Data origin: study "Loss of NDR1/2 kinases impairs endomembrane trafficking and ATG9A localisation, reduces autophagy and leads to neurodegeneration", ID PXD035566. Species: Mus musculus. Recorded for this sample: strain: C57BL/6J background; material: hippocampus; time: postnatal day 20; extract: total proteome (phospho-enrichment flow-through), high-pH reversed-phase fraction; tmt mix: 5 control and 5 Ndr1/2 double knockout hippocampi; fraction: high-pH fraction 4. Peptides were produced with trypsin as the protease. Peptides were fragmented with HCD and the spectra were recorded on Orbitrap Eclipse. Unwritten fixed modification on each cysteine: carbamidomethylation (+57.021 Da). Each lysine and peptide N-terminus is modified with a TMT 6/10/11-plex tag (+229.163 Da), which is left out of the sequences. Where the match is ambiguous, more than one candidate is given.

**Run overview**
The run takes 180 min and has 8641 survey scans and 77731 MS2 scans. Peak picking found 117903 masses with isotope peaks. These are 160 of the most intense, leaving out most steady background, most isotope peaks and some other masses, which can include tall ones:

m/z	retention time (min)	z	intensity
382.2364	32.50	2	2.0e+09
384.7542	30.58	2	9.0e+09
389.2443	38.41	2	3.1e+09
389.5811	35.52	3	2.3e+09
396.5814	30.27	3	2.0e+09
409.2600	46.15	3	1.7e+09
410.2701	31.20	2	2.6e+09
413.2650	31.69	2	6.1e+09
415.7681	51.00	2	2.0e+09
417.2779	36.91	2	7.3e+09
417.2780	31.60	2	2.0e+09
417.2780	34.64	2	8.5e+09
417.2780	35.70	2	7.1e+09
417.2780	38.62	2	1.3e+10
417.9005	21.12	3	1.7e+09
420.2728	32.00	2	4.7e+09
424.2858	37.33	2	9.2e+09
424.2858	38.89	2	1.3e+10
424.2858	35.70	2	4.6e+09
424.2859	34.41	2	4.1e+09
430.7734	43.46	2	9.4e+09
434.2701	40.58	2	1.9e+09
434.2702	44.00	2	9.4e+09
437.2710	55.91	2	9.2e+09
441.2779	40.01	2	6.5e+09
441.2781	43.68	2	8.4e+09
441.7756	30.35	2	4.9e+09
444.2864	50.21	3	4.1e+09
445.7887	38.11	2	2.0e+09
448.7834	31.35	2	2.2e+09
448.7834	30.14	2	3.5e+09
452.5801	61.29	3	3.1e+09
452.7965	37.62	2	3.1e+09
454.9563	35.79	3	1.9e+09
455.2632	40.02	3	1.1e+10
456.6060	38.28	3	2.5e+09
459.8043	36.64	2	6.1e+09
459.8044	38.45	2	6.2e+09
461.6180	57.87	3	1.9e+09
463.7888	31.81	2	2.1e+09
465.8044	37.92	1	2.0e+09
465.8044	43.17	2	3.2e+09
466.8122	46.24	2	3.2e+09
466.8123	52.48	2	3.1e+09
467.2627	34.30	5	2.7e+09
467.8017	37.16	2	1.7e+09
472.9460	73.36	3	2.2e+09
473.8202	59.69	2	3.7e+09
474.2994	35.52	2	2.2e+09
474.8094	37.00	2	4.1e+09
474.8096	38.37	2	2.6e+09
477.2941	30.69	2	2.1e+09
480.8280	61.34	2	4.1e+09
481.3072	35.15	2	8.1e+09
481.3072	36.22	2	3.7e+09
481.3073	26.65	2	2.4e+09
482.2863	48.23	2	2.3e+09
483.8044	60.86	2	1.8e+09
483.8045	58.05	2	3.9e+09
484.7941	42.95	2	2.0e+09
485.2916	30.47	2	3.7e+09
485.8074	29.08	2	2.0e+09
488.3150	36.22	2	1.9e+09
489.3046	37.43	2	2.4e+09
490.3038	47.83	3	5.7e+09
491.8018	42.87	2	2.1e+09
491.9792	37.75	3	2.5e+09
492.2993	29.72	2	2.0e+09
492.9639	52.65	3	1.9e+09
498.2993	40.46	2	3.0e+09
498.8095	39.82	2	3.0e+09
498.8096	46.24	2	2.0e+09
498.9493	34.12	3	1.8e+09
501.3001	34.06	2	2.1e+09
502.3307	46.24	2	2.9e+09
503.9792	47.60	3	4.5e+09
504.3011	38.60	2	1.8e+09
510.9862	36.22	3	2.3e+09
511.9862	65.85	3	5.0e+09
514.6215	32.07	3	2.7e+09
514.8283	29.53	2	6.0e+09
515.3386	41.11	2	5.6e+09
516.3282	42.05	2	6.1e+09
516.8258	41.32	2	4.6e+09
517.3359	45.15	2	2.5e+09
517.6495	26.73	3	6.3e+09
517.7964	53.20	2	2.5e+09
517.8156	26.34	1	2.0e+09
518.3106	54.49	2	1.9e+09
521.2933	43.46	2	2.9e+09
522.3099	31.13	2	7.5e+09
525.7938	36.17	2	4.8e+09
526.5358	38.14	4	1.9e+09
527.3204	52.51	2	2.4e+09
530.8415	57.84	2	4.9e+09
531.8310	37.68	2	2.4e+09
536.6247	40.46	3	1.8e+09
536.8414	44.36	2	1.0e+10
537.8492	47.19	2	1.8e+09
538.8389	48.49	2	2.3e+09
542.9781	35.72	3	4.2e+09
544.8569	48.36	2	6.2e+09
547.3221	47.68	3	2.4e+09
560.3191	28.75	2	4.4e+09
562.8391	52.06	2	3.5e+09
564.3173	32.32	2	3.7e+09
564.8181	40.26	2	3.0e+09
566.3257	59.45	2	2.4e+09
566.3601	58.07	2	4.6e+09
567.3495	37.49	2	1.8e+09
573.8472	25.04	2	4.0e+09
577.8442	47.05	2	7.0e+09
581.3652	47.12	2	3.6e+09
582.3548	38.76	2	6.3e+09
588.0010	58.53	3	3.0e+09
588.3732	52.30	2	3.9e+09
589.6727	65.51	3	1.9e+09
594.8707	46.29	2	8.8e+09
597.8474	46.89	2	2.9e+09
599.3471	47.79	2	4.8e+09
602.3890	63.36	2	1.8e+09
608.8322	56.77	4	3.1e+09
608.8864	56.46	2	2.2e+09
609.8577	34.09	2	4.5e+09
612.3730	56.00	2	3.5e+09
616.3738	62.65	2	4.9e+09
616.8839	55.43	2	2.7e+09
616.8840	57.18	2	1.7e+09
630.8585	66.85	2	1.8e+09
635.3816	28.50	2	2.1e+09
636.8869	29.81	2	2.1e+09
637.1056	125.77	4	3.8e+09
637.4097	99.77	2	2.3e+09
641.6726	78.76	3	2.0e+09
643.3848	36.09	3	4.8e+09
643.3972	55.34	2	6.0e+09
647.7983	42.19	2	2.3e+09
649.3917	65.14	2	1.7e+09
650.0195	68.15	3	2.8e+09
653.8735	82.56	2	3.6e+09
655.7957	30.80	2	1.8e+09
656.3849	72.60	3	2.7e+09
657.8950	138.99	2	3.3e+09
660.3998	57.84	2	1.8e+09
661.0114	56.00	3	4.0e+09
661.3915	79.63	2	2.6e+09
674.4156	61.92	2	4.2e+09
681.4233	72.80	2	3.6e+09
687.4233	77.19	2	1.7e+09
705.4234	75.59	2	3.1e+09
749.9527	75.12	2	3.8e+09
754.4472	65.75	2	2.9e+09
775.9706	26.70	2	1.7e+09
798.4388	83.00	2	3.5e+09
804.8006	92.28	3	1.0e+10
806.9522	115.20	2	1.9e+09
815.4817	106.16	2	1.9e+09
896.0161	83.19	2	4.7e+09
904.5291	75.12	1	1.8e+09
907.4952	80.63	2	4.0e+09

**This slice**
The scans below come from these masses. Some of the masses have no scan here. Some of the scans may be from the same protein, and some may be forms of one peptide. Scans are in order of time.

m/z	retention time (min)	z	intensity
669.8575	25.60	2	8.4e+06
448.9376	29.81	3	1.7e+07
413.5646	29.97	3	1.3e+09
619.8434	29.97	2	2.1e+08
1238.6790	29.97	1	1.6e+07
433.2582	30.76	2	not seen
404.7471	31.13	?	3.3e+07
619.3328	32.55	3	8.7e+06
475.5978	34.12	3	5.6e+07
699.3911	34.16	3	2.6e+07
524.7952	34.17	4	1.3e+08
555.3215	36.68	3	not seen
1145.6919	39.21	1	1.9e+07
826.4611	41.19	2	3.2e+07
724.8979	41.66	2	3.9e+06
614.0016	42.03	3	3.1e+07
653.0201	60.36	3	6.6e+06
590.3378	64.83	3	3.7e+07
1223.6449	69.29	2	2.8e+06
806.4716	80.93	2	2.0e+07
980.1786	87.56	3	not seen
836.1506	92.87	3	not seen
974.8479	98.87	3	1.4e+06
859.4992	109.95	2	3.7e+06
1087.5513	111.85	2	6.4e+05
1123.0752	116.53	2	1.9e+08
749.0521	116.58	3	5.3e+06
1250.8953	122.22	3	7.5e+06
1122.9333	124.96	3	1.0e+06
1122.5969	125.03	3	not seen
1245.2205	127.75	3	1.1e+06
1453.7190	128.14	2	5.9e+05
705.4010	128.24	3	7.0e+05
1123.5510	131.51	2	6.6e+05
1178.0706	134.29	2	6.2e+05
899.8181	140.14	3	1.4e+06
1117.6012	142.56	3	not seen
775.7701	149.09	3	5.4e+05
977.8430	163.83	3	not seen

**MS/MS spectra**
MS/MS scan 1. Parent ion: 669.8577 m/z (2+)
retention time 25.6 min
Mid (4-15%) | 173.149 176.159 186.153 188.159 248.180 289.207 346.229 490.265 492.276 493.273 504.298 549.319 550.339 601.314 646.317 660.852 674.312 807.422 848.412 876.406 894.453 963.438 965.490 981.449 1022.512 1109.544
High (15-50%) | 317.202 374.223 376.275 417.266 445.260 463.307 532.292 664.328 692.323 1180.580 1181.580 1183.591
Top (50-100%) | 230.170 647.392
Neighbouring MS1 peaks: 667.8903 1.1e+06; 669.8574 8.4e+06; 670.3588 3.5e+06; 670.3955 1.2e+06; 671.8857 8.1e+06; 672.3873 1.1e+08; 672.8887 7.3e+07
Match: SGASCPSSK
Conf.: 0.99
Explained peaks:
230.170  cleaved tag
647.392  y4
664.328  a5
692.323  b5
445.260  b3
532.292  b4
417.266  a3
376.275  y1
374.223  b2
317.202  b1
463.307  y2
289.207  a1
807.422  y5
894.453  y6
504.298  a4
1022.512  y8
550.339  y3
848.412  a7
876.406  b7
346.229  a2
674.312  b5-H2O
660.852  prec-H2O^2
963.438  b8
965.490  y7

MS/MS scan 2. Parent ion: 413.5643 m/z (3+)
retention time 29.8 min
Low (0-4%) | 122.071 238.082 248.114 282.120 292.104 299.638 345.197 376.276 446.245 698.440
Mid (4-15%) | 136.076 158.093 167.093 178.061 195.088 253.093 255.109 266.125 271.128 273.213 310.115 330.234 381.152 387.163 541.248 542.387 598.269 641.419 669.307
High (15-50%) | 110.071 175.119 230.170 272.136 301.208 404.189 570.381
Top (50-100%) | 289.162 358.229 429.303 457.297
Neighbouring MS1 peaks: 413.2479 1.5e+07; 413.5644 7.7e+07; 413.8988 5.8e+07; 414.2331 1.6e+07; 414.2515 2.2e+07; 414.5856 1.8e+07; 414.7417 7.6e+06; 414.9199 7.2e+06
Match: AGVLAGHDNR
Conf.: 0.99
Explained peaks:
358.229  b2
457.297  b3
429.303  a3
289.162  y2
110.071  immonium H
570.381  b4
301.208  b1
230.170  cleaved tag
272.136  y2-NH3
404.189  y3
175.119  y1
195.088  internal GH
598.269  y5
669.307  y6
330.234  a2
271.128  y4^2
253.093  internal HD
273.213  a1
167.093  internal GH-CO
542.387  a4
310.115  internal GHD
641.419  b5
266.125  internal AGH
541.248  y4
381.152  internal AGHD
158.093  y1-NH3
387.163  y3-NH3
698.440  b6
299.638  y5^2

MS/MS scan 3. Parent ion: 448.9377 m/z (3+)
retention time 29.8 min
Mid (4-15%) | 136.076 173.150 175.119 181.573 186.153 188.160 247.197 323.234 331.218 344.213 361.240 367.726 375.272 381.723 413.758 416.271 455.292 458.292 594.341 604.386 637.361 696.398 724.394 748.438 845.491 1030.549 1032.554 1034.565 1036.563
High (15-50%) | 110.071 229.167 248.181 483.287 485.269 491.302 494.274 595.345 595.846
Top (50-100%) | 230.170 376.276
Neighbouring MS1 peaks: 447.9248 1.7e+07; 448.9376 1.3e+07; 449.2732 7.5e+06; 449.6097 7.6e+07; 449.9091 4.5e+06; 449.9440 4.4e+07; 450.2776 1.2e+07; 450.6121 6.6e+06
Match: NRPGSLDK
Conf.: 0.99
Explained peaks:
230.170  cleaved tag
376.276  y1
483.287  b2-NH3
491.302  y2
485.269  b7^2
637.361  b4-NH3
724.394  b5-NH3
344.213  b1
845.491  y6
604.386  y3
748.438  y5

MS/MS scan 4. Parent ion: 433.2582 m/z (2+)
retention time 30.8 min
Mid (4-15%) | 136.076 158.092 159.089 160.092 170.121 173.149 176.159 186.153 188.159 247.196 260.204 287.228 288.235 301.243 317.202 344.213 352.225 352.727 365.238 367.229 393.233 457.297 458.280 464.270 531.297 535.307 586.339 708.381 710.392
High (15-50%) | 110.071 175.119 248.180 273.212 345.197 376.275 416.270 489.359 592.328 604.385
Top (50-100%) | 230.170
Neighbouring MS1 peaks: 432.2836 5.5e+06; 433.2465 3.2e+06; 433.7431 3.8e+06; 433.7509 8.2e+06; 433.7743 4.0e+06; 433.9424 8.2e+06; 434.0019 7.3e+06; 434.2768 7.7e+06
Match: unidentified

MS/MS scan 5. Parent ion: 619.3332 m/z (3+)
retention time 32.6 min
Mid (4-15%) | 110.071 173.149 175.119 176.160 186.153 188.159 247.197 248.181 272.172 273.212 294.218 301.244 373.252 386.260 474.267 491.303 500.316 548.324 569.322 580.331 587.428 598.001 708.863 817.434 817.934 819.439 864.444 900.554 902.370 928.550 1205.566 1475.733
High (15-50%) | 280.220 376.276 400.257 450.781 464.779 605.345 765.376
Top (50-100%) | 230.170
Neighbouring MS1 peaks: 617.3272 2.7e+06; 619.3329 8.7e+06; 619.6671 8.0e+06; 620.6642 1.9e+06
Match: KM(ox)EEVCGGDK
Conf.: 0.99
Explained peaks:
230.170  cleaved tag
376.276  y1
605.345  y4
765.376  y5
598.001  prec-CH4SO^3
928.550  b4-CH4SO
864.444  y6
548.324  y3
1205.566  y9-CH4SO
587.428  b1
491.303  y2
294.218  b1^2

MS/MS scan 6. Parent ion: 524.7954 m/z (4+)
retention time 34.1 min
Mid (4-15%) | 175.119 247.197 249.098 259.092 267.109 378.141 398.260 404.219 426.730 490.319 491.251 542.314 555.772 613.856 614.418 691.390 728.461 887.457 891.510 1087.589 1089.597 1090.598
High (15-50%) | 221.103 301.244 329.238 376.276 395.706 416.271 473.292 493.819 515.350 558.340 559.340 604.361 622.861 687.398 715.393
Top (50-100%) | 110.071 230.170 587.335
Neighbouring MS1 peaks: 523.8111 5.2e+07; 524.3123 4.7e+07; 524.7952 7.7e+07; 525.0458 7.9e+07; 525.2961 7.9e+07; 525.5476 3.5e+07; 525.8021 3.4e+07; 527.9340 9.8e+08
Match: VSGNQHEELQNVRK
Conf.: 0.99
Explained peaks:
110.071  immonium H
230.170  cleaved tag
587.335  b4
622.861  y8^2
715.393  b5
473.292  b3
376.276  y1
329.238  b1
559.340  a4
558.340  y7^2
416.271  b2
687.398  a5
301.244  a1
515.350  y2-NH3
493.819  y6^2
249.098  internal HE-H2O
691.390  y9^2
728.461  y4-NH3
613.856  y8-H2O^2
267.109  internal HE
555.772  b8^2
259.092  internal EE
491.251  b7^2
614.418  y3-NH3
398.260  b2-H2O
426.730  b6^2

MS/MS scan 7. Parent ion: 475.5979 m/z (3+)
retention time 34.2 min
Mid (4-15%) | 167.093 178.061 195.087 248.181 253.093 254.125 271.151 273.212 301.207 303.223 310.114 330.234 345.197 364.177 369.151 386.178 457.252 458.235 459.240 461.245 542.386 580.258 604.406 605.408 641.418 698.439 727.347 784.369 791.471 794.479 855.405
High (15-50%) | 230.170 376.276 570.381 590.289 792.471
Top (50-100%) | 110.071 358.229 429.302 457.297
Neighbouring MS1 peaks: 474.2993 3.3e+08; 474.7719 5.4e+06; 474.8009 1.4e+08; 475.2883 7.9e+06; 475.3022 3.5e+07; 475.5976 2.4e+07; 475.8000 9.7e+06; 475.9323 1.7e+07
Compared with scan 2, this peptide measures about 186.10 Da heavier. The peaks in common include that scan's b1, b2, b3, b4, b5 and b6. Moved by the same mass, divided by the ion's charge: that scan's y3 to 590.289 (y5 here), y4 to 727.347 (y6 here), y4^2 to 364.177 (y6^2 here), y5 to 784.369 (y7 here), y6 to 855.405 (y8 here).
Match: AGVLAGHDNRVS
Conf.: 0.99
Explained peaks:
457.297  b3
358.229  b2
429.302  a3
110.071  immonium H
230.170  cleaved tag
570.381  b4
590.289  y5
301.207  b1
641.418  b5
273.212  a1
784.369  y7
698.439  b6
195.087  internal GH
855.405  y8
364.177  y6^2
542.386  a4
167.093  internal GH-CO
386.178  internal DNR
253.093  internal HD
271.151  internal NR
330.234  a2
457.252  y4-H2O
727.347  y6
458.235  y4-NH3
310.114  internal GHD

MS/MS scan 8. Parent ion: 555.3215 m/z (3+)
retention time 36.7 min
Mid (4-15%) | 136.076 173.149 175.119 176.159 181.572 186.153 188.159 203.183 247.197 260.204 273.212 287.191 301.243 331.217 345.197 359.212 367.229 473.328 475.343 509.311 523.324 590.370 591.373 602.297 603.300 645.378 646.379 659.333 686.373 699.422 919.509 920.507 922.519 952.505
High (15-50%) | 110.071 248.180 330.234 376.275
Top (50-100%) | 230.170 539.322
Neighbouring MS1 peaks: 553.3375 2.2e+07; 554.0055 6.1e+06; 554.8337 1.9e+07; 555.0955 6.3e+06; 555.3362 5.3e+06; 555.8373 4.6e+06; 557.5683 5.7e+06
Match: unassigned

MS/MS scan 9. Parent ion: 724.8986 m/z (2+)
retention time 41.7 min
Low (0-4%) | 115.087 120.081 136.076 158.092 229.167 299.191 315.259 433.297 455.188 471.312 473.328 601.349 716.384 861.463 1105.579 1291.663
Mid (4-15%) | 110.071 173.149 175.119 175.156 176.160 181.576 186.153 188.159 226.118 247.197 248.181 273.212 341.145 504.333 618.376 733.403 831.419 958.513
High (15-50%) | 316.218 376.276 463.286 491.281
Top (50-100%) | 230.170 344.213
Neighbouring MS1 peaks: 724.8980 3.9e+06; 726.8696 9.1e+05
Match: NFPQDNQK
Conf.: 0.99
Explained peaks:
230.170  cleaved tag
344.213  b1
463.286  a2
376.276  y1
316.218  a1
491.281  b2
618.376  y3
958.513  y6
831.419  b5
504.333  y2
733.403  y4
341.145  internal PQD
226.118  internal PQ
120.081  immonium F
455.188  internal PQDN
1105.579  y7
601.349  y3-NH3
861.463  y5

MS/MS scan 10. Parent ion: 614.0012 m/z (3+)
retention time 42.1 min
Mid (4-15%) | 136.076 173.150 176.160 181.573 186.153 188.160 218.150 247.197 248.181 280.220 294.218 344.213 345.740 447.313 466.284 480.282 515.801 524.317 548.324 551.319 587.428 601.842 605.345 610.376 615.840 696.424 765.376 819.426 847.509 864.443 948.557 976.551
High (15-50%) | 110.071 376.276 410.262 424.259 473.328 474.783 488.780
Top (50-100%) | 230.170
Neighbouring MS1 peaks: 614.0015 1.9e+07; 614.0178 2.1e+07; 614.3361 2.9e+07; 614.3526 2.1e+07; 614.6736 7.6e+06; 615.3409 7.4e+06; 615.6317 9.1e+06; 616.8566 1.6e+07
Against scan 5, the neutral mass is about 16.00 Da lighter. Shared peaks include scan 5's b1, b1^2, y1, y3, y4, y5 and y6.
Match: KMEEVCGGDK
Conf.: 0.99
Explained peaks:
230.170  cleaved tag
376.276  y1
424.259  b3^2
488.780  b4^2
605.345  y4
765.376  y5
976.551  b4
587.428  b1
548.324  y3
948.557  a4
847.509  b3
294.218  b1^2
864.443  y6

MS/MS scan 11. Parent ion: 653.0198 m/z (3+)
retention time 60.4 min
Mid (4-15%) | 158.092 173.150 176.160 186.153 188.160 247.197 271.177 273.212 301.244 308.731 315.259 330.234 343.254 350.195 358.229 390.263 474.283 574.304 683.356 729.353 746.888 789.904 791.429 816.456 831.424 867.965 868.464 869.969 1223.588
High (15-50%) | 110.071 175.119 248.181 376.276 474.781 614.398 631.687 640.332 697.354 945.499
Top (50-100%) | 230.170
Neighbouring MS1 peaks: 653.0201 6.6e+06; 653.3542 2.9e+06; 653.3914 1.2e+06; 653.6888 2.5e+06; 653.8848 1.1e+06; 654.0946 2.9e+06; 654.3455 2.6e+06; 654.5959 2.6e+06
Match: M(ox)KYDESDNVLIR
Conf.: 0.99
Explained peaks:
230.170  cleaved tag
175.119  y1
614.398  y5
631.687  prec-CH4SO^3
945.499  y8
816.456  y7
271.177  y2-NH3
158.092  y1-NH3
729.353  b8^2
1223.588  y10

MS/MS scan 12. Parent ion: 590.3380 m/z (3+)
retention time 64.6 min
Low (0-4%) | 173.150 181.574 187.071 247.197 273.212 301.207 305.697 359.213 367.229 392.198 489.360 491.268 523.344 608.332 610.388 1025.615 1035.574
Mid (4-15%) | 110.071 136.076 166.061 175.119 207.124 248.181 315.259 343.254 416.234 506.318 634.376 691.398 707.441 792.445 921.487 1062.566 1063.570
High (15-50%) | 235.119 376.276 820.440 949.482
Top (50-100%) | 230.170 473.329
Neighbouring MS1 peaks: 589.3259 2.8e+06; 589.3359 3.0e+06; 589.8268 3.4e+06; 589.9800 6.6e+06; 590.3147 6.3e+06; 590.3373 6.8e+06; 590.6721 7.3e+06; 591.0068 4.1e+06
Match: IYQGEELPHPK
Conf.: 0.99
Explained peaks:
473.329  y2
230.170  cleaved tag
949.482  b6
376.276  y1
820.440  b5
235.119  internal PH
343.254  b1
110.071  immonium H
506.318  b2
691.398  b4
634.376  b3
921.487  a6
207.124  internal PH-CO
1063.570  b7 M+1
1062.566  b7
315.259  a1
707.441  y4
792.445  a5
136.076  immonium Y
610.388  y3
187.071  internal GE
305.697  y3^2

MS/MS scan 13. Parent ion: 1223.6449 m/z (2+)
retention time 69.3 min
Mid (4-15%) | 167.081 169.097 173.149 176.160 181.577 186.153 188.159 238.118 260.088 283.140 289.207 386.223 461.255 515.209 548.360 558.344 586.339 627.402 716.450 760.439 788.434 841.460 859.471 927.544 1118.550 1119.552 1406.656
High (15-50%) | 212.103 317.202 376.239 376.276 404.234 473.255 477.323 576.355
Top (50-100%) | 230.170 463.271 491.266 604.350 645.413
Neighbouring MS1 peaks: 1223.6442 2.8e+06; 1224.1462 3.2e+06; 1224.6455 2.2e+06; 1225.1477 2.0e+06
Match: SSSLPSASGDSSNLPNAPATK
Conf.: 0.99
Explained peaks:
491.266  b3
230.170  cleaved tag
604.350  b4
645.413  y4
463.271  a3
576.355  a4
404.234  b2
376.276  y1
477.323  y2
317.202  b1
473.255  b3-H2O
376.239  a2
212.103  internal PN
927.544  y7
716.450  y5
788.434  b6
283.140  internal PNA
289.207  a1
515.209  internal PSASGD
586.339  b4-H2O
548.360  y3
1119.552  b10 M+1
1118.550  b10
859.471  b7
386.223  b2-H2O
627.402  y4-H2O
1406.656  b13
260.088  internal SGD
760.439  a6
169.097  internal AP
841.460  b7-H2O

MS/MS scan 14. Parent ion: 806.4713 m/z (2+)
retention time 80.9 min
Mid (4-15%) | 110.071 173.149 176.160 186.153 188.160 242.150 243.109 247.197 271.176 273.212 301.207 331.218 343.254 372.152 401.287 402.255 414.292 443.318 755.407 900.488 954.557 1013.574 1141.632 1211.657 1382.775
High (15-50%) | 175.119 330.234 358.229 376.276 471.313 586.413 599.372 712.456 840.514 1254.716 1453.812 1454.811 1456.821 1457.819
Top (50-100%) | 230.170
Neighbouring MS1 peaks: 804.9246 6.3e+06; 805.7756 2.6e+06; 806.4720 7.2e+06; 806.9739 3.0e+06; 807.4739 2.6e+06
Match: QLQLQNQEILR
Conf.: 0.99
Explained peaks:
230.170  cleaved tag
358.229  b1
599.372  b3
175.119  y1
330.234  a1
1254.716  y10
471.313  b2
712.456  b4
840.514  b5
1141.632  y9
401.287  y3
242.150  internal LQ
1013.574  y8
243.109  internal QN
954.557  b6
1211.657  b8
372.152  internal NQE
755.407  y6-NH3
271.176  y2-NH3
900.488  y7
443.318  a2

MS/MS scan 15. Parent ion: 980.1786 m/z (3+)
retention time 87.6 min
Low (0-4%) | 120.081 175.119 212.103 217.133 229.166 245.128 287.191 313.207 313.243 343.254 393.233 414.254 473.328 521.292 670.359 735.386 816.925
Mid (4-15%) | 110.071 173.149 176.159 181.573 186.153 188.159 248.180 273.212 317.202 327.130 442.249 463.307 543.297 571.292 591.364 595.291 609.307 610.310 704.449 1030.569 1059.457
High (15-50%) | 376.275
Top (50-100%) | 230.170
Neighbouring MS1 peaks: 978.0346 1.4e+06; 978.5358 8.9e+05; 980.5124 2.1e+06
Match: M(ox)EEVCGGDKPFLAPNDLQSK
Conf.: 0.90
Explained peaks:
230.170  cleaved tag
376.275  y1
571.292  b3-CH4SO
463.307  y2
1059.457  b8-CH4SO
1030.569  y7
442.249  b2-CH4SO
704.449  y4
591.364  y3
120.081  immonium F
670.359  b4-CH4SO

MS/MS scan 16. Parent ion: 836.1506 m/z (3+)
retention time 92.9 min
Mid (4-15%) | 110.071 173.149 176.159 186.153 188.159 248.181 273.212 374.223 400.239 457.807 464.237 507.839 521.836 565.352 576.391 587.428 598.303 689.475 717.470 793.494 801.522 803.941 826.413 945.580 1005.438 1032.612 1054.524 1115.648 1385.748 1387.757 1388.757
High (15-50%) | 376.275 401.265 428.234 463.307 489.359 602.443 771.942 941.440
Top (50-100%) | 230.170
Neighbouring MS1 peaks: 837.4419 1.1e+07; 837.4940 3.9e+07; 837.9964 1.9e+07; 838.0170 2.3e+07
Match: KVDIQSSAGEEDVLLSK as its M+1 isotope
Conf.: 0.99
Explained peaks:
230.170  cleaved tag
376.275  y1
401.265  b3^2
463.307  y2
801.522  b3
576.391  y3
521.836  b5^2
689.475  y4
587.428  b1
565.352  b6^2
1032.612  y7
457.807  b4^2

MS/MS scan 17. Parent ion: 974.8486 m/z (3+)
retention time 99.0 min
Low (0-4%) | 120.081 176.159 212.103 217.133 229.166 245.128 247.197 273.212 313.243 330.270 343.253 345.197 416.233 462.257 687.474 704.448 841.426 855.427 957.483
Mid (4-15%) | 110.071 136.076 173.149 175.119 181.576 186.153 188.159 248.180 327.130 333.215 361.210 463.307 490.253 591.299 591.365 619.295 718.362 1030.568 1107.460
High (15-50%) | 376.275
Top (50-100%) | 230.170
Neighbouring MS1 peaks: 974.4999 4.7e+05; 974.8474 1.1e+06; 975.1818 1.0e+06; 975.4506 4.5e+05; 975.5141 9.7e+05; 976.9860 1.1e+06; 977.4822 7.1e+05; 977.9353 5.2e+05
Against scan 15, this peptide measures about 15.99 Da lighter. The peaks in common include that scan's y1, y2, y3, y4 and y7.
Match: MEEVCGGDKPFLAPNDLQSK
Conf.: 0.99
Explained peaks:
230.170  cleaved tag
376.275  y1
619.295  b3
463.307  y2
1107.460  b8
490.253  b2
1030.568  y7
327.130  internal PND
718.362  b4
361.210  b1
333.215  a1
591.365  y3
591.299  a3
704.448  y4
462.257  a2
120.081  immonium F

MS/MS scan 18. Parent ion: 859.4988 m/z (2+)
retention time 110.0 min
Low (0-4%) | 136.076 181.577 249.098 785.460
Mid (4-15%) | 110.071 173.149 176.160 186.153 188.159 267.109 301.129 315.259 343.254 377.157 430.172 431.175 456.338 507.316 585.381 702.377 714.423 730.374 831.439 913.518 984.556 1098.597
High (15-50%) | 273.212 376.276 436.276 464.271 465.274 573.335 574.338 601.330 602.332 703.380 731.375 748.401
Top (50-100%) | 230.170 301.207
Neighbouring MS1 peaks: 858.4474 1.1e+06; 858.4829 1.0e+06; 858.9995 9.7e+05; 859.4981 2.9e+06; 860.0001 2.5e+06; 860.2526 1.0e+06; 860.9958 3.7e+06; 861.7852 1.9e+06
Match: LLEEAQANIMK
Conf.: 0.90
Explained peaks:
230.170  cleaved tag
376.276  y1
343.254  b1
714.423  b4
585.381  b3
315.259  a1
507.316  y2
913.518  b6
456.338  b2
1098.597  b8
984.556  b7
785.460  b5

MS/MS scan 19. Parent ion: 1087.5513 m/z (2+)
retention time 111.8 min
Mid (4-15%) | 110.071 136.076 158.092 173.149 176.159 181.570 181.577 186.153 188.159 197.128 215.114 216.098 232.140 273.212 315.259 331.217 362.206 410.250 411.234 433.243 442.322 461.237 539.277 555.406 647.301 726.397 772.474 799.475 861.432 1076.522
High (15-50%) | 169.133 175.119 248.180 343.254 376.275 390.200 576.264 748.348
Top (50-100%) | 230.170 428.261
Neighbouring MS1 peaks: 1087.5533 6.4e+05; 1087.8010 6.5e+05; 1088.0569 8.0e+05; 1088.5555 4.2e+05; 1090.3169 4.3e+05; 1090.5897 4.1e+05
Match: CADATLSQITNNIDPVGR
Conf.: 0.99
Explained peaks:
428.261  y4
230.170  cleaved tag
576.264  b3
390.200  b1
175.119  y1
748.348  b5
169.133  internal PV-CO
647.301  b4
362.206  a1
197.128  internal PV
411.234  y4-NH3
861.432  b6
461.237  b2
158.092  y1-NH3
410.250  y4-H2O
216.098  internal SQ
1076.522  b8
433.243  a2
215.114  y2-NH3
232.140  y2

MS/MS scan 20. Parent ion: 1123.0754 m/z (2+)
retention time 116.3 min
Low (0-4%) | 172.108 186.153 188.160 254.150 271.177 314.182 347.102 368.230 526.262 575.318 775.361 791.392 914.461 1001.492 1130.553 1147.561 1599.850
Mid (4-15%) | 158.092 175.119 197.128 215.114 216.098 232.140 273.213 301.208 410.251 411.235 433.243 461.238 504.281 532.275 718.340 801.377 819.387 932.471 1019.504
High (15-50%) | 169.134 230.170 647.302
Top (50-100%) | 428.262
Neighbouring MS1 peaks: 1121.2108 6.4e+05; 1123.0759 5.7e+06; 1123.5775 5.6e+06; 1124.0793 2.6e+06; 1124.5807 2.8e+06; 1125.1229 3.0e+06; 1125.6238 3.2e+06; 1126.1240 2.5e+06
Against scan 19, the neutral mass is about 71.05 Da heavier. The peaks in common include scan 19's y1, y2 and y4. Moved by the same mass: scan 19's b1 to 461.238 (b2 here), b2 to 532.275 (b3 here), b3 to 647.302 (b4 here), b4 to 718.340 (b5 here), b5 to 819.387 (b6 here).
Match: ACADATLSQITNNIDPVGR
Conf.: 0.99
Explained peaks:
428.262  y4
647.302  b4
230.170  cleaved tag
169.134  internal PV-CO
301.208  b1
819.387  b6
461.238  b2
175.119  y1
718.340  b5
273.213  a1
411.235  y4-NH3
197.128  internal PV
433.243  a2
410.251  y4-H2O
232.140  y2
932.471  b7
801.377  b6-H2O
215.114  y2-NH3
216.098  internal SQ
532.275  b3
158.092  y1-NH3
504.281  a3
1019.504  b8
791.392  a6
1147.561  b9
314.182  y3-NH3
347.102  internal CAD
1001.492  b8-H2O
254.150  internal PVG
914.461  b7-H2O
526.262  y5-NH3

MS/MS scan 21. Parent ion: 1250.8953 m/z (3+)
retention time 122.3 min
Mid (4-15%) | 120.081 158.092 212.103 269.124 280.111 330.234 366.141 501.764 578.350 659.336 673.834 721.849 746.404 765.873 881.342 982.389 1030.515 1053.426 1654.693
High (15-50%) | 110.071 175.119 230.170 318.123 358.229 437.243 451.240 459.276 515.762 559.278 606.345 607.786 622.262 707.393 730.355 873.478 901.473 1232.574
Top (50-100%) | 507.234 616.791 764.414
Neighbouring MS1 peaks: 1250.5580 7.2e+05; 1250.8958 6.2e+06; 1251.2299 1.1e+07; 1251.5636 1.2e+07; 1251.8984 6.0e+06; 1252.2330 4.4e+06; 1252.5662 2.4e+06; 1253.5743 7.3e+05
Match: QTFTGHESDINAICFFPNGNAFATGSDDATCR
Conf.: 0.99
Explained peaks:
616.791  b9^2
764.414  b5
507.234  y4
110.071  immonium H
515.762  b7^2
707.393  b4
451.240  b6^2
622.262  y5
358.229  b1
230.170  cleaved tag
607.786  b9-H2O^2
459.276  b2
730.355  b11^2
606.345  b3
901.473  b6
175.119  y1
318.123  y2-NH3
873.478  a6
1232.574  b9
559.278  b8^2
120.081  immonium F
765.873  b12^2
212.103  internal PN
1030.515  b7
330.234  a1
746.404  b5-H2O
578.350  a3
881.342  y8
1053.426  y10
158.092  y1-NH3
982.389  y9
269.124  internal PNG

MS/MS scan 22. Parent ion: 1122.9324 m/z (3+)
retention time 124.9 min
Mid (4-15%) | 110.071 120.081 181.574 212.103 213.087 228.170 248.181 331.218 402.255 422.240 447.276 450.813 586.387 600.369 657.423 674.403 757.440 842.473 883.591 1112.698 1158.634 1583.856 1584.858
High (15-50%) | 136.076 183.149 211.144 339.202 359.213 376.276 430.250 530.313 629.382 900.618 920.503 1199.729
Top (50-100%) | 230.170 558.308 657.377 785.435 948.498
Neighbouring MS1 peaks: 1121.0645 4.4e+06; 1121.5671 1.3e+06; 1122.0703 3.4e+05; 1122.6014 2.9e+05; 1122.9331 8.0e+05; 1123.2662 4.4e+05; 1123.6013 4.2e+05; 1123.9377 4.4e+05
Match: EAQVQYPLQTFAIGM(ox)EDSPDLLAARK as its M+1 isotope
Conf.: 0.90
Explained peaks:
785.435  b5
558.308  b3
230.170  cleaved tag
948.498  b6
657.377  b4
900.618  y6
376.276  y1
430.250  b2
359.213  b1
1199.729  y9
339.202  internal PLQ
136.076  immonium Y
183.149  internal PL-CO
530.313  a3
629.382  a4
920.503  a6
211.144  internal PL
757.440  a5
1584.858  y13-CH4SO M+1
450.813  y6^2
1583.856  y13-CH4SO
600.369  y9^2
120.081  immonium F
331.218  a1
213.087  internal PD
657.423  y4-NH3
1112.698  y8
402.255  a2
1158.634  b8
586.387  y3-NH3
883.591  y6-NH3

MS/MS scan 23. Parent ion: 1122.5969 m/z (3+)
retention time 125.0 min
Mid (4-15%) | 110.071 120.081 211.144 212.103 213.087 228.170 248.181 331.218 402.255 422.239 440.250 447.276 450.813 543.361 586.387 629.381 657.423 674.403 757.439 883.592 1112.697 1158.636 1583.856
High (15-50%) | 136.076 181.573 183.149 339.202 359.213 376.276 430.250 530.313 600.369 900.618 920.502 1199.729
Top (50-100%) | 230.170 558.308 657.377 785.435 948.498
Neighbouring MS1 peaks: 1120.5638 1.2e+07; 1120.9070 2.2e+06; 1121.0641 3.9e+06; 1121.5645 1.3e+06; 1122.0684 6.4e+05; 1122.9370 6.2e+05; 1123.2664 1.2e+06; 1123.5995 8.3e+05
Match: EAQVQYPLQTFAIGM(ox)EDSPDLLAARK
Conf.: 0.90
Explained peaks:
785.435  b5
558.308  b3
230.170  cleaved tag
948.498  b6
657.377  b4
900.618  y6
376.276  y1
430.250  b2
136.076  immonium Y
1199.729  y9
339.202  internal PLQ
359.213  b1
183.149  internal PL-CO
920.502  a6
530.313  a3
600.369  y9^2
450.813  y6^2
629.381  a4
211.144  internal PL
757.439  a5
120.081  immonium F
1583.856  y13-CH4SO
331.218  a1
1112.697  y8
213.087  internal PD
883.592  y6-NH3
657.423  y4-NH3
402.255  a2
586.387  y3-NH3
1158.636  b8
440.250  internal PLQT

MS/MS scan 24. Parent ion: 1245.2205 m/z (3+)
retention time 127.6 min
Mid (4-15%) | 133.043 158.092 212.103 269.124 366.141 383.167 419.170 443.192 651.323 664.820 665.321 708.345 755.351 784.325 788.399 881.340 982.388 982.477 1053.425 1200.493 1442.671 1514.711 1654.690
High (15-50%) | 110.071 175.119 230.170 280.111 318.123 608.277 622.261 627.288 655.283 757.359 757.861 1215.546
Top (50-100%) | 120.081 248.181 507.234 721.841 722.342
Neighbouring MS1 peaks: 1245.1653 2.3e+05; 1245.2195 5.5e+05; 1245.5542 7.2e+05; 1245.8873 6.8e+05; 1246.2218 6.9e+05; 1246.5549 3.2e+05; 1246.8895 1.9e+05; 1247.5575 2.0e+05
Match: Q(-nh3)TFTGHESDINAICFFPNGNAFATGSDDATCR
Conf.: 0.35
Explained peaks:
722.342  b11^2 M+1
721.841  b11^2
507.234  y4
120.081  immonium F
608.277  b9^2
757.861  b12^2 M+1
622.261  y5
757.359  b12^2
1215.546  b9
230.170  cleaved tag
110.071  immonium H
318.123  y2-NH3
175.119  y1
1053.425  y10
212.103  internal PN
982.388  y9
1442.671  b11
269.124  internal PNG
1200.493  y11
881.340  y8
665.321  b10^2 M+1
383.167  internal PNGN
158.092  y1-NH3
133.043  immonium C(cam)
664.820  b10^2
419.170  y3-NH3

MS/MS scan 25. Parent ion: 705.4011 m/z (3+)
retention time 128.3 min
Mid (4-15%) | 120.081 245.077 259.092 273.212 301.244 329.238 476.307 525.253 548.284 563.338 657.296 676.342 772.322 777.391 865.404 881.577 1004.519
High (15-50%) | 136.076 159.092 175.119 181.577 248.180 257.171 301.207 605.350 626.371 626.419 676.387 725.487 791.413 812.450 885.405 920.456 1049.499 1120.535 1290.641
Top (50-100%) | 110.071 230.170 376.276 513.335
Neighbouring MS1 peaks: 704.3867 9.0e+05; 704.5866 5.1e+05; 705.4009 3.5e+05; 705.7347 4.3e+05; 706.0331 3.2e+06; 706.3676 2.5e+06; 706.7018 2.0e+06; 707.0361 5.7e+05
Match: VFEAN(deam)EEALGVVLHK
Conf.: 0.99
Explained peaks:
230.170  cleaved tag
376.276  y1
513.335  y2
110.071  immonium H
791.413  b5
1120.535  b8
1049.499  b7
920.456  b6
626.419  y3
257.171  y2^2
1290.641  b10
676.387  b4
725.487  y4
605.350  b3
881.577  y6
329.238  b1
120.081  immonium F
259.092  internal EE
245.077  internal N(deam)E
301.244  a1
476.307  b2

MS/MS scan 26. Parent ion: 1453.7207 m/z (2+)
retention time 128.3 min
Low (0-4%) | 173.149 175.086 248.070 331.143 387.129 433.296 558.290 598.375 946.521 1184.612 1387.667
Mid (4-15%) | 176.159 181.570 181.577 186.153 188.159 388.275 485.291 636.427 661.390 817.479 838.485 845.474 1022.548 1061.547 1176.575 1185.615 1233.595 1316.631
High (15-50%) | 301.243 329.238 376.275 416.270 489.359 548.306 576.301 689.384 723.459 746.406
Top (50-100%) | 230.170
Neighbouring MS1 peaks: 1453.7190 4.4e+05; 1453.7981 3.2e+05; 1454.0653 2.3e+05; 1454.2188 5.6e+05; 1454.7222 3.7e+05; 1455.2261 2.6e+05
Match: VSCLGVTDDGM(ox)AVATGSW(ox)DSFLK
Conf.: 0.70
Explained peaks:
230.170  cleaved tag
376.275  y1
746.406  b5
329.238  b1
576.301  b3
301.243  a1
723.459  y4
548.306  a3
416.270  b2
689.384  b4
489.359  y2
661.390  a4
845.474  b6
817.479  a6
1176.575  b9
1022.548  y6-H2O
1061.547  b8
636.427  y3
1233.595  b10
388.275  a2
1316.631  b11-CH4SO
838.485  y5
1185.615  y8 M+1
331.143  internal CLG
1184.612  y8
1387.667  b12-CH4SO
946.521  b7
558.290  b3-H2O
248.070  internal SC

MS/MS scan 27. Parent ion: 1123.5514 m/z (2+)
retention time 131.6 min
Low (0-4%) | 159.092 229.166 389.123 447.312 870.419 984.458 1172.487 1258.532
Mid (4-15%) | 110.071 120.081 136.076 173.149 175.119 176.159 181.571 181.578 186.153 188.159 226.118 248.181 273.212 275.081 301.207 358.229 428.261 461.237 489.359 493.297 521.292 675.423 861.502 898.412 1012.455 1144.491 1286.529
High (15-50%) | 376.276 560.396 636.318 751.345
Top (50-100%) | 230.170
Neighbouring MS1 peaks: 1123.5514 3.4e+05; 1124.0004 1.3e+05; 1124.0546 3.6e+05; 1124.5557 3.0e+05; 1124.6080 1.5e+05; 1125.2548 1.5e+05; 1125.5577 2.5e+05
Match: AGYDDFNCNVWDALK
Conf.: 0.99
Explained peaks:
230.170  cleaved tag
376.276  y1
751.345  b5
560.396  y3
636.318  b4
301.207  b1
273.212  a1
489.359  y2
358.229  b2
1286.529  b9
493.297  a3
1012.455  b7
136.076  immonium Y
120.081  immonium F
861.502  y5
675.423  y4
898.412  b6
521.292  b3
1144.491  a8
275.081  internal NC
1258.532  a9
159.092  immonium W
870.419  a6
1172.487  b8
389.123  internal NCN
984.458  a7

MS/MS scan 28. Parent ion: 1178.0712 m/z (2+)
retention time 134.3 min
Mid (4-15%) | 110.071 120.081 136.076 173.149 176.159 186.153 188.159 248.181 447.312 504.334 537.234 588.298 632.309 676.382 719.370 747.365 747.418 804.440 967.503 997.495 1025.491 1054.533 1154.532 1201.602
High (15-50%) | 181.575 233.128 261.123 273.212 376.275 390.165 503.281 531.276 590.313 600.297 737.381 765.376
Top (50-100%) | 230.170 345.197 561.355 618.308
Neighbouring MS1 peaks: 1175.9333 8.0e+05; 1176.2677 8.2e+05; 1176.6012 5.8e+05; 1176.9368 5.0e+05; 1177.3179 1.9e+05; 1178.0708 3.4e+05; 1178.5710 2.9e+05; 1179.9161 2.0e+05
Match: DWSFPYEFSYGADGGAK
Conf.: 0.99
Explained peaks:
230.170  cleaved tag
345.197  b1
618.308  b3
561.355  y4
531.276  b2
737.381  a4
376.275  y1
503.281  a2
590.313  a3
765.376  b4
600.297  b3-H2O
233.128  internal PY-CO
390.165  internal PYE
261.123  internal PY
804.440  y7
136.076  immonium Y
447.312  y2
676.382  y5
504.334  y3
747.365  y12^2
967.503  y8
120.081  immonium F
1054.533  y9
1154.532  b7
747.418  y6
1201.602  y10
997.495  a6
537.234  internal FPYE
1025.491  b6

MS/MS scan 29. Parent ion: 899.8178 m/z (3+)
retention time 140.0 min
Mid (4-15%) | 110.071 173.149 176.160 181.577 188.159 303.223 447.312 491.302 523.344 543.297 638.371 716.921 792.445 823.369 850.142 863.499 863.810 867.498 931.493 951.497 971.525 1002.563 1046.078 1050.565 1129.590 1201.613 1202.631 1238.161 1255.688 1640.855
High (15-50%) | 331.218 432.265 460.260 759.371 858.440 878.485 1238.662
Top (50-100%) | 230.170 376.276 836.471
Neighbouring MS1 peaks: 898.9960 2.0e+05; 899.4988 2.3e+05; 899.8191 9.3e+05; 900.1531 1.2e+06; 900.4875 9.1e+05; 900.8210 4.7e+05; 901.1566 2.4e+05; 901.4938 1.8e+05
Match: TEM(ox)SEVLTEILRVDPTFDK
Conf.: 0.99
Explained peaks:
230.170  cleaved tag
836.471  y5
376.276  y1
878.485  prec-CH4SO^3
759.371  b5-CH4SO
432.265  a2
460.260  b2
858.440  b6-CH4SO
331.218  b1
1201.613  b9-CH4SO
491.302  y2
638.371  y3
303.223  a1
951.497  y6
1050.565  y7
971.525  b7-CH4SO
823.369  b5
1002.563  y15^2
716.921  y10^2
543.297  b3-CH4SO
1046.078  y16^2
931.493  b14^2

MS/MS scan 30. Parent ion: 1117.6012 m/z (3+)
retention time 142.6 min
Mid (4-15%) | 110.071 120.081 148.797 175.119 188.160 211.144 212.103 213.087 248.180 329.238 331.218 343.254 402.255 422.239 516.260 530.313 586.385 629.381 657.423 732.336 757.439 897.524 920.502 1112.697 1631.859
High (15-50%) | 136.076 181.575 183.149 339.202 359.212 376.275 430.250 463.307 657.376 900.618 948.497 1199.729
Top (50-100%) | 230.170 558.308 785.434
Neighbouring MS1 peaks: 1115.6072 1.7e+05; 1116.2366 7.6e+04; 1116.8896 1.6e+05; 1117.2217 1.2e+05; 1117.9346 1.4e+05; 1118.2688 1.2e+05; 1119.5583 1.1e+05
Match: EAQVQYPLQTFAIGMEDSPDLLAARK as its M+1 isotope
Conf.: 0.90
Explained peaks:
230.170  cleaved tag
785.434  b5
558.308  b3
376.275  y1
948.497  b6
657.376  b4
136.076  immonium Y
359.212  b1
430.250  b2
1199.729  y9
339.202  internal PLQ
183.149  internal PL-CO
900.618  y6
120.081  immonium F
920.502  a6
211.144  internal PL
213.087  internal PD
1631.859  y13
530.313  a3
657.423  y4-NH3
757.439  a5
331.218  a1
402.255  a2
629.381  a4
586.385  y3-NH3
1112.697  y8

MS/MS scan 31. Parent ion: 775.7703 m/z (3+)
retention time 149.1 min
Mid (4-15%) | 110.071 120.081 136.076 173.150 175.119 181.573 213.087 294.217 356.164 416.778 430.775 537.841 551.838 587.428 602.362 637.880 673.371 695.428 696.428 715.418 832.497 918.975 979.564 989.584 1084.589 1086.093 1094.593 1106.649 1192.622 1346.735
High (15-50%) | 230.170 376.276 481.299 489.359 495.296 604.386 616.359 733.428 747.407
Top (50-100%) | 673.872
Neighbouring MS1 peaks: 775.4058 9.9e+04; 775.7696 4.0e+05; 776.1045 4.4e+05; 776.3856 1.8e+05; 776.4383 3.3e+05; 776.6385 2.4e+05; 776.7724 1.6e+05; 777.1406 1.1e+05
Match: KLCELEDFVEDLK
Conf.: 0.99
Explained peaks:
673.872  b7^2
230.170  cleaved tag
489.359  y2
376.276  y1
733.428  y4
495.296  b4^2
604.386  y3
747.407  b8^2
616.359  b6^2
1346.735  b7
120.081  immonium F
832.497  y5
551.838  b5^2
979.564  y6
430.775  b3^2
587.428  b1
1094.593  y7
989.584  b4
715.418  y4-H2O
918.975  b11^2
294.217  b1^2

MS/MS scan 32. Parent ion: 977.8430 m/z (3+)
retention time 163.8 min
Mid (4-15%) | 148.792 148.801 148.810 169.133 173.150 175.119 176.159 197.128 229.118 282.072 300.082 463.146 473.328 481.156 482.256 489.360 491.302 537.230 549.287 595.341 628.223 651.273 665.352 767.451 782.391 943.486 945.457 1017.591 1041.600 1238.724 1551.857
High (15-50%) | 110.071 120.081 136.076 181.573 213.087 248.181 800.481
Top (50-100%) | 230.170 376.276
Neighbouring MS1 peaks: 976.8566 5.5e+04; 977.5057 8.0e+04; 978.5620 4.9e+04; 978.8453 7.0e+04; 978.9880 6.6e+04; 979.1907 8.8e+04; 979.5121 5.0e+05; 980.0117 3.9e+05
Match: FEFEYQTNVDGEIILHLYDK
Conf.: 0.90
Explained peaks:
230.170  cleaved tag
376.276  y1
110.071  immonium H
120.081  immonium F
136.076  immonium Y
782.391  b4
767.451  y4
491.302  y2
945.457  b5
1017.591  y6

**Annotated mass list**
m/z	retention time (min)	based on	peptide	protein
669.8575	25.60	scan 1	SGASCPSSK	Usp32
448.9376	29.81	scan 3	NRPGSLDK	Skt
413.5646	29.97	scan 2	AGVLAGHDNR	Gnb1 (or a close relative)
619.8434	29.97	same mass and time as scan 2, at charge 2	AGVLAGHDNR	Gnb1 (or a close relative)
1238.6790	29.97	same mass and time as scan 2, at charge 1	AGVLAGHDNR	Gnb1 (or a close relative)
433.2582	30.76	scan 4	no label	-
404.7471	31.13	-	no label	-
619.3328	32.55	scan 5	KM(ox)EEVCGGDK	Atl1
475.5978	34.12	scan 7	AGVLAGHDNRVS	Gnb1 (or a close relative)
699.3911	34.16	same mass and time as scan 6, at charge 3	VSGNQHEELQNVRK	Atl1
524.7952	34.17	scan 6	VSGNQHEELQNVRK	Atl1
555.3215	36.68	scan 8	no label	-
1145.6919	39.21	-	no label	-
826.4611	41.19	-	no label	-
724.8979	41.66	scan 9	NFPQDNQK	Usp32
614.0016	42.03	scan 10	KMEEVCGGDK	Atl1
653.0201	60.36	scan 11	M(ox)KYDESDNVLIR	Timm44
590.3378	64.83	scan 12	IYQGEELPHPK	Atl1 (or a close relative)
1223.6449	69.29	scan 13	SSSLPSASGDSSNLPNAPATK	Skt
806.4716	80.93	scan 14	QLQLQNQEILR	Skt
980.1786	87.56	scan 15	M(ox)EEVCGGDKPFLAPNDLQSK	Atl1
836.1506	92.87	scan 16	KVDIQSSAGEEDVLLSK as its M+1 isotope	Usp32
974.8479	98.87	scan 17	MEEVCGGDKPFLAPNDLQSK	Atl1
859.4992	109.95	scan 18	LLEEAQANIMK	Skt
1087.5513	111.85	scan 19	CADATLSQITNNIDPVGR	Gnb1
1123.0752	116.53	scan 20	ACADATLSQITNNIDPVGR	Gnb1
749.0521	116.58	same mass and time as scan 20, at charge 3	ACADATLSQITNNIDPVGR	Gnb1
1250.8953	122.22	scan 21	QTFTGHESDINAICFFPNGNAFATGSDDATCR	Gnb1
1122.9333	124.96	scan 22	EAQVQYPLQTFAIGM(ox)EDSPDLLAARK as its M+1 isotope	Asns
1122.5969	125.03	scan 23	EAQVQYPLQTFAIGM(ox)EDSPDLLAARK	Asns
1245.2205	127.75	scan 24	Q(-nh3)TFTGHESDINAICFFPNGNAFATGSDDATCR (only a guess)	Gnb1, if the peptide is right
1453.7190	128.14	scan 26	VSCLGVTDDGM(ox)AVATGSW(ox)DSFLK (uncertain)	Gnb1 (or a close relative), if the peptide is right
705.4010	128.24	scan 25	VFEAN(deam)EEALGVVLHK	Timm44
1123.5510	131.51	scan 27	AGYDDFNCNVWDALK	Gnb1
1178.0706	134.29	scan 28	DWSFPYEFSYGADGGAK	Atl1
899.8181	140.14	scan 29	TEM(ox)SEVLTEILRVDPTFDK	Timm44
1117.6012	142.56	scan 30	EAQVQYPLQTFAIGMEDSPDLLAARK as its M+1 isotope	Asns
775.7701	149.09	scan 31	KLCELEDFVEDLK	Skt
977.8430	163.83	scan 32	FEFEYQTNVDGEIILHLYDK	Asns

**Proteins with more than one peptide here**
- Scans 1, 9 and 16: 3 peptides of Ubiquitin carboxyl-terminal hydrolase 32 (Usp32, F8VPZ3). These scans cover residues 976-983, 1344-1360 and 1383-1391 of its 1604 residues.
- Scans 2, 7, 19, 20, 21 and 27: 6 peptides of Guanine nucleotide-binding protein G(I)/G(S)/G(T) subunit beta-1 (Gnb1, P62874). These scans cover residues 24-42, 220-251, 287-301 and 305-316 of its 340 residues. 2 of the peptides could also come from a close relative. Scans 24 and 26 may belong here too.
- Scans 3, 13, 14, 18 and 31: 5 peptides of Sickle tail protein (Skt, A2AQ25). These scans cover residues 665-675, 724-736, 995-1005, 1758-1765 and 1814-1834 of its 1946 residues.
- Scans 5, 6, 10, 12, 15, 17 and 28: 5 peptides of Atlastin-1 (Atl1, Q8BH66). These scans cover residues 218-234, 242-255, 335-345 and 370-390 of its 558 residues. 1 of the peptides could also come from a close relative.
- Scans 11, 25 and 29: 3 peptides of Mitochondrial import inner membrane translocase subunit TIM44 (Timm44, O35857). These scans cover residues 223-237, 263-274 and 294-312 of its 452 residues.
- Scans 22, 23, 30 and 32: 2 peptides of Asparagine synthetase [glutamine-hydrolyzing] (Asns, Q61024). These scans cover residues 88-107 and 276-301 of its 561 residues.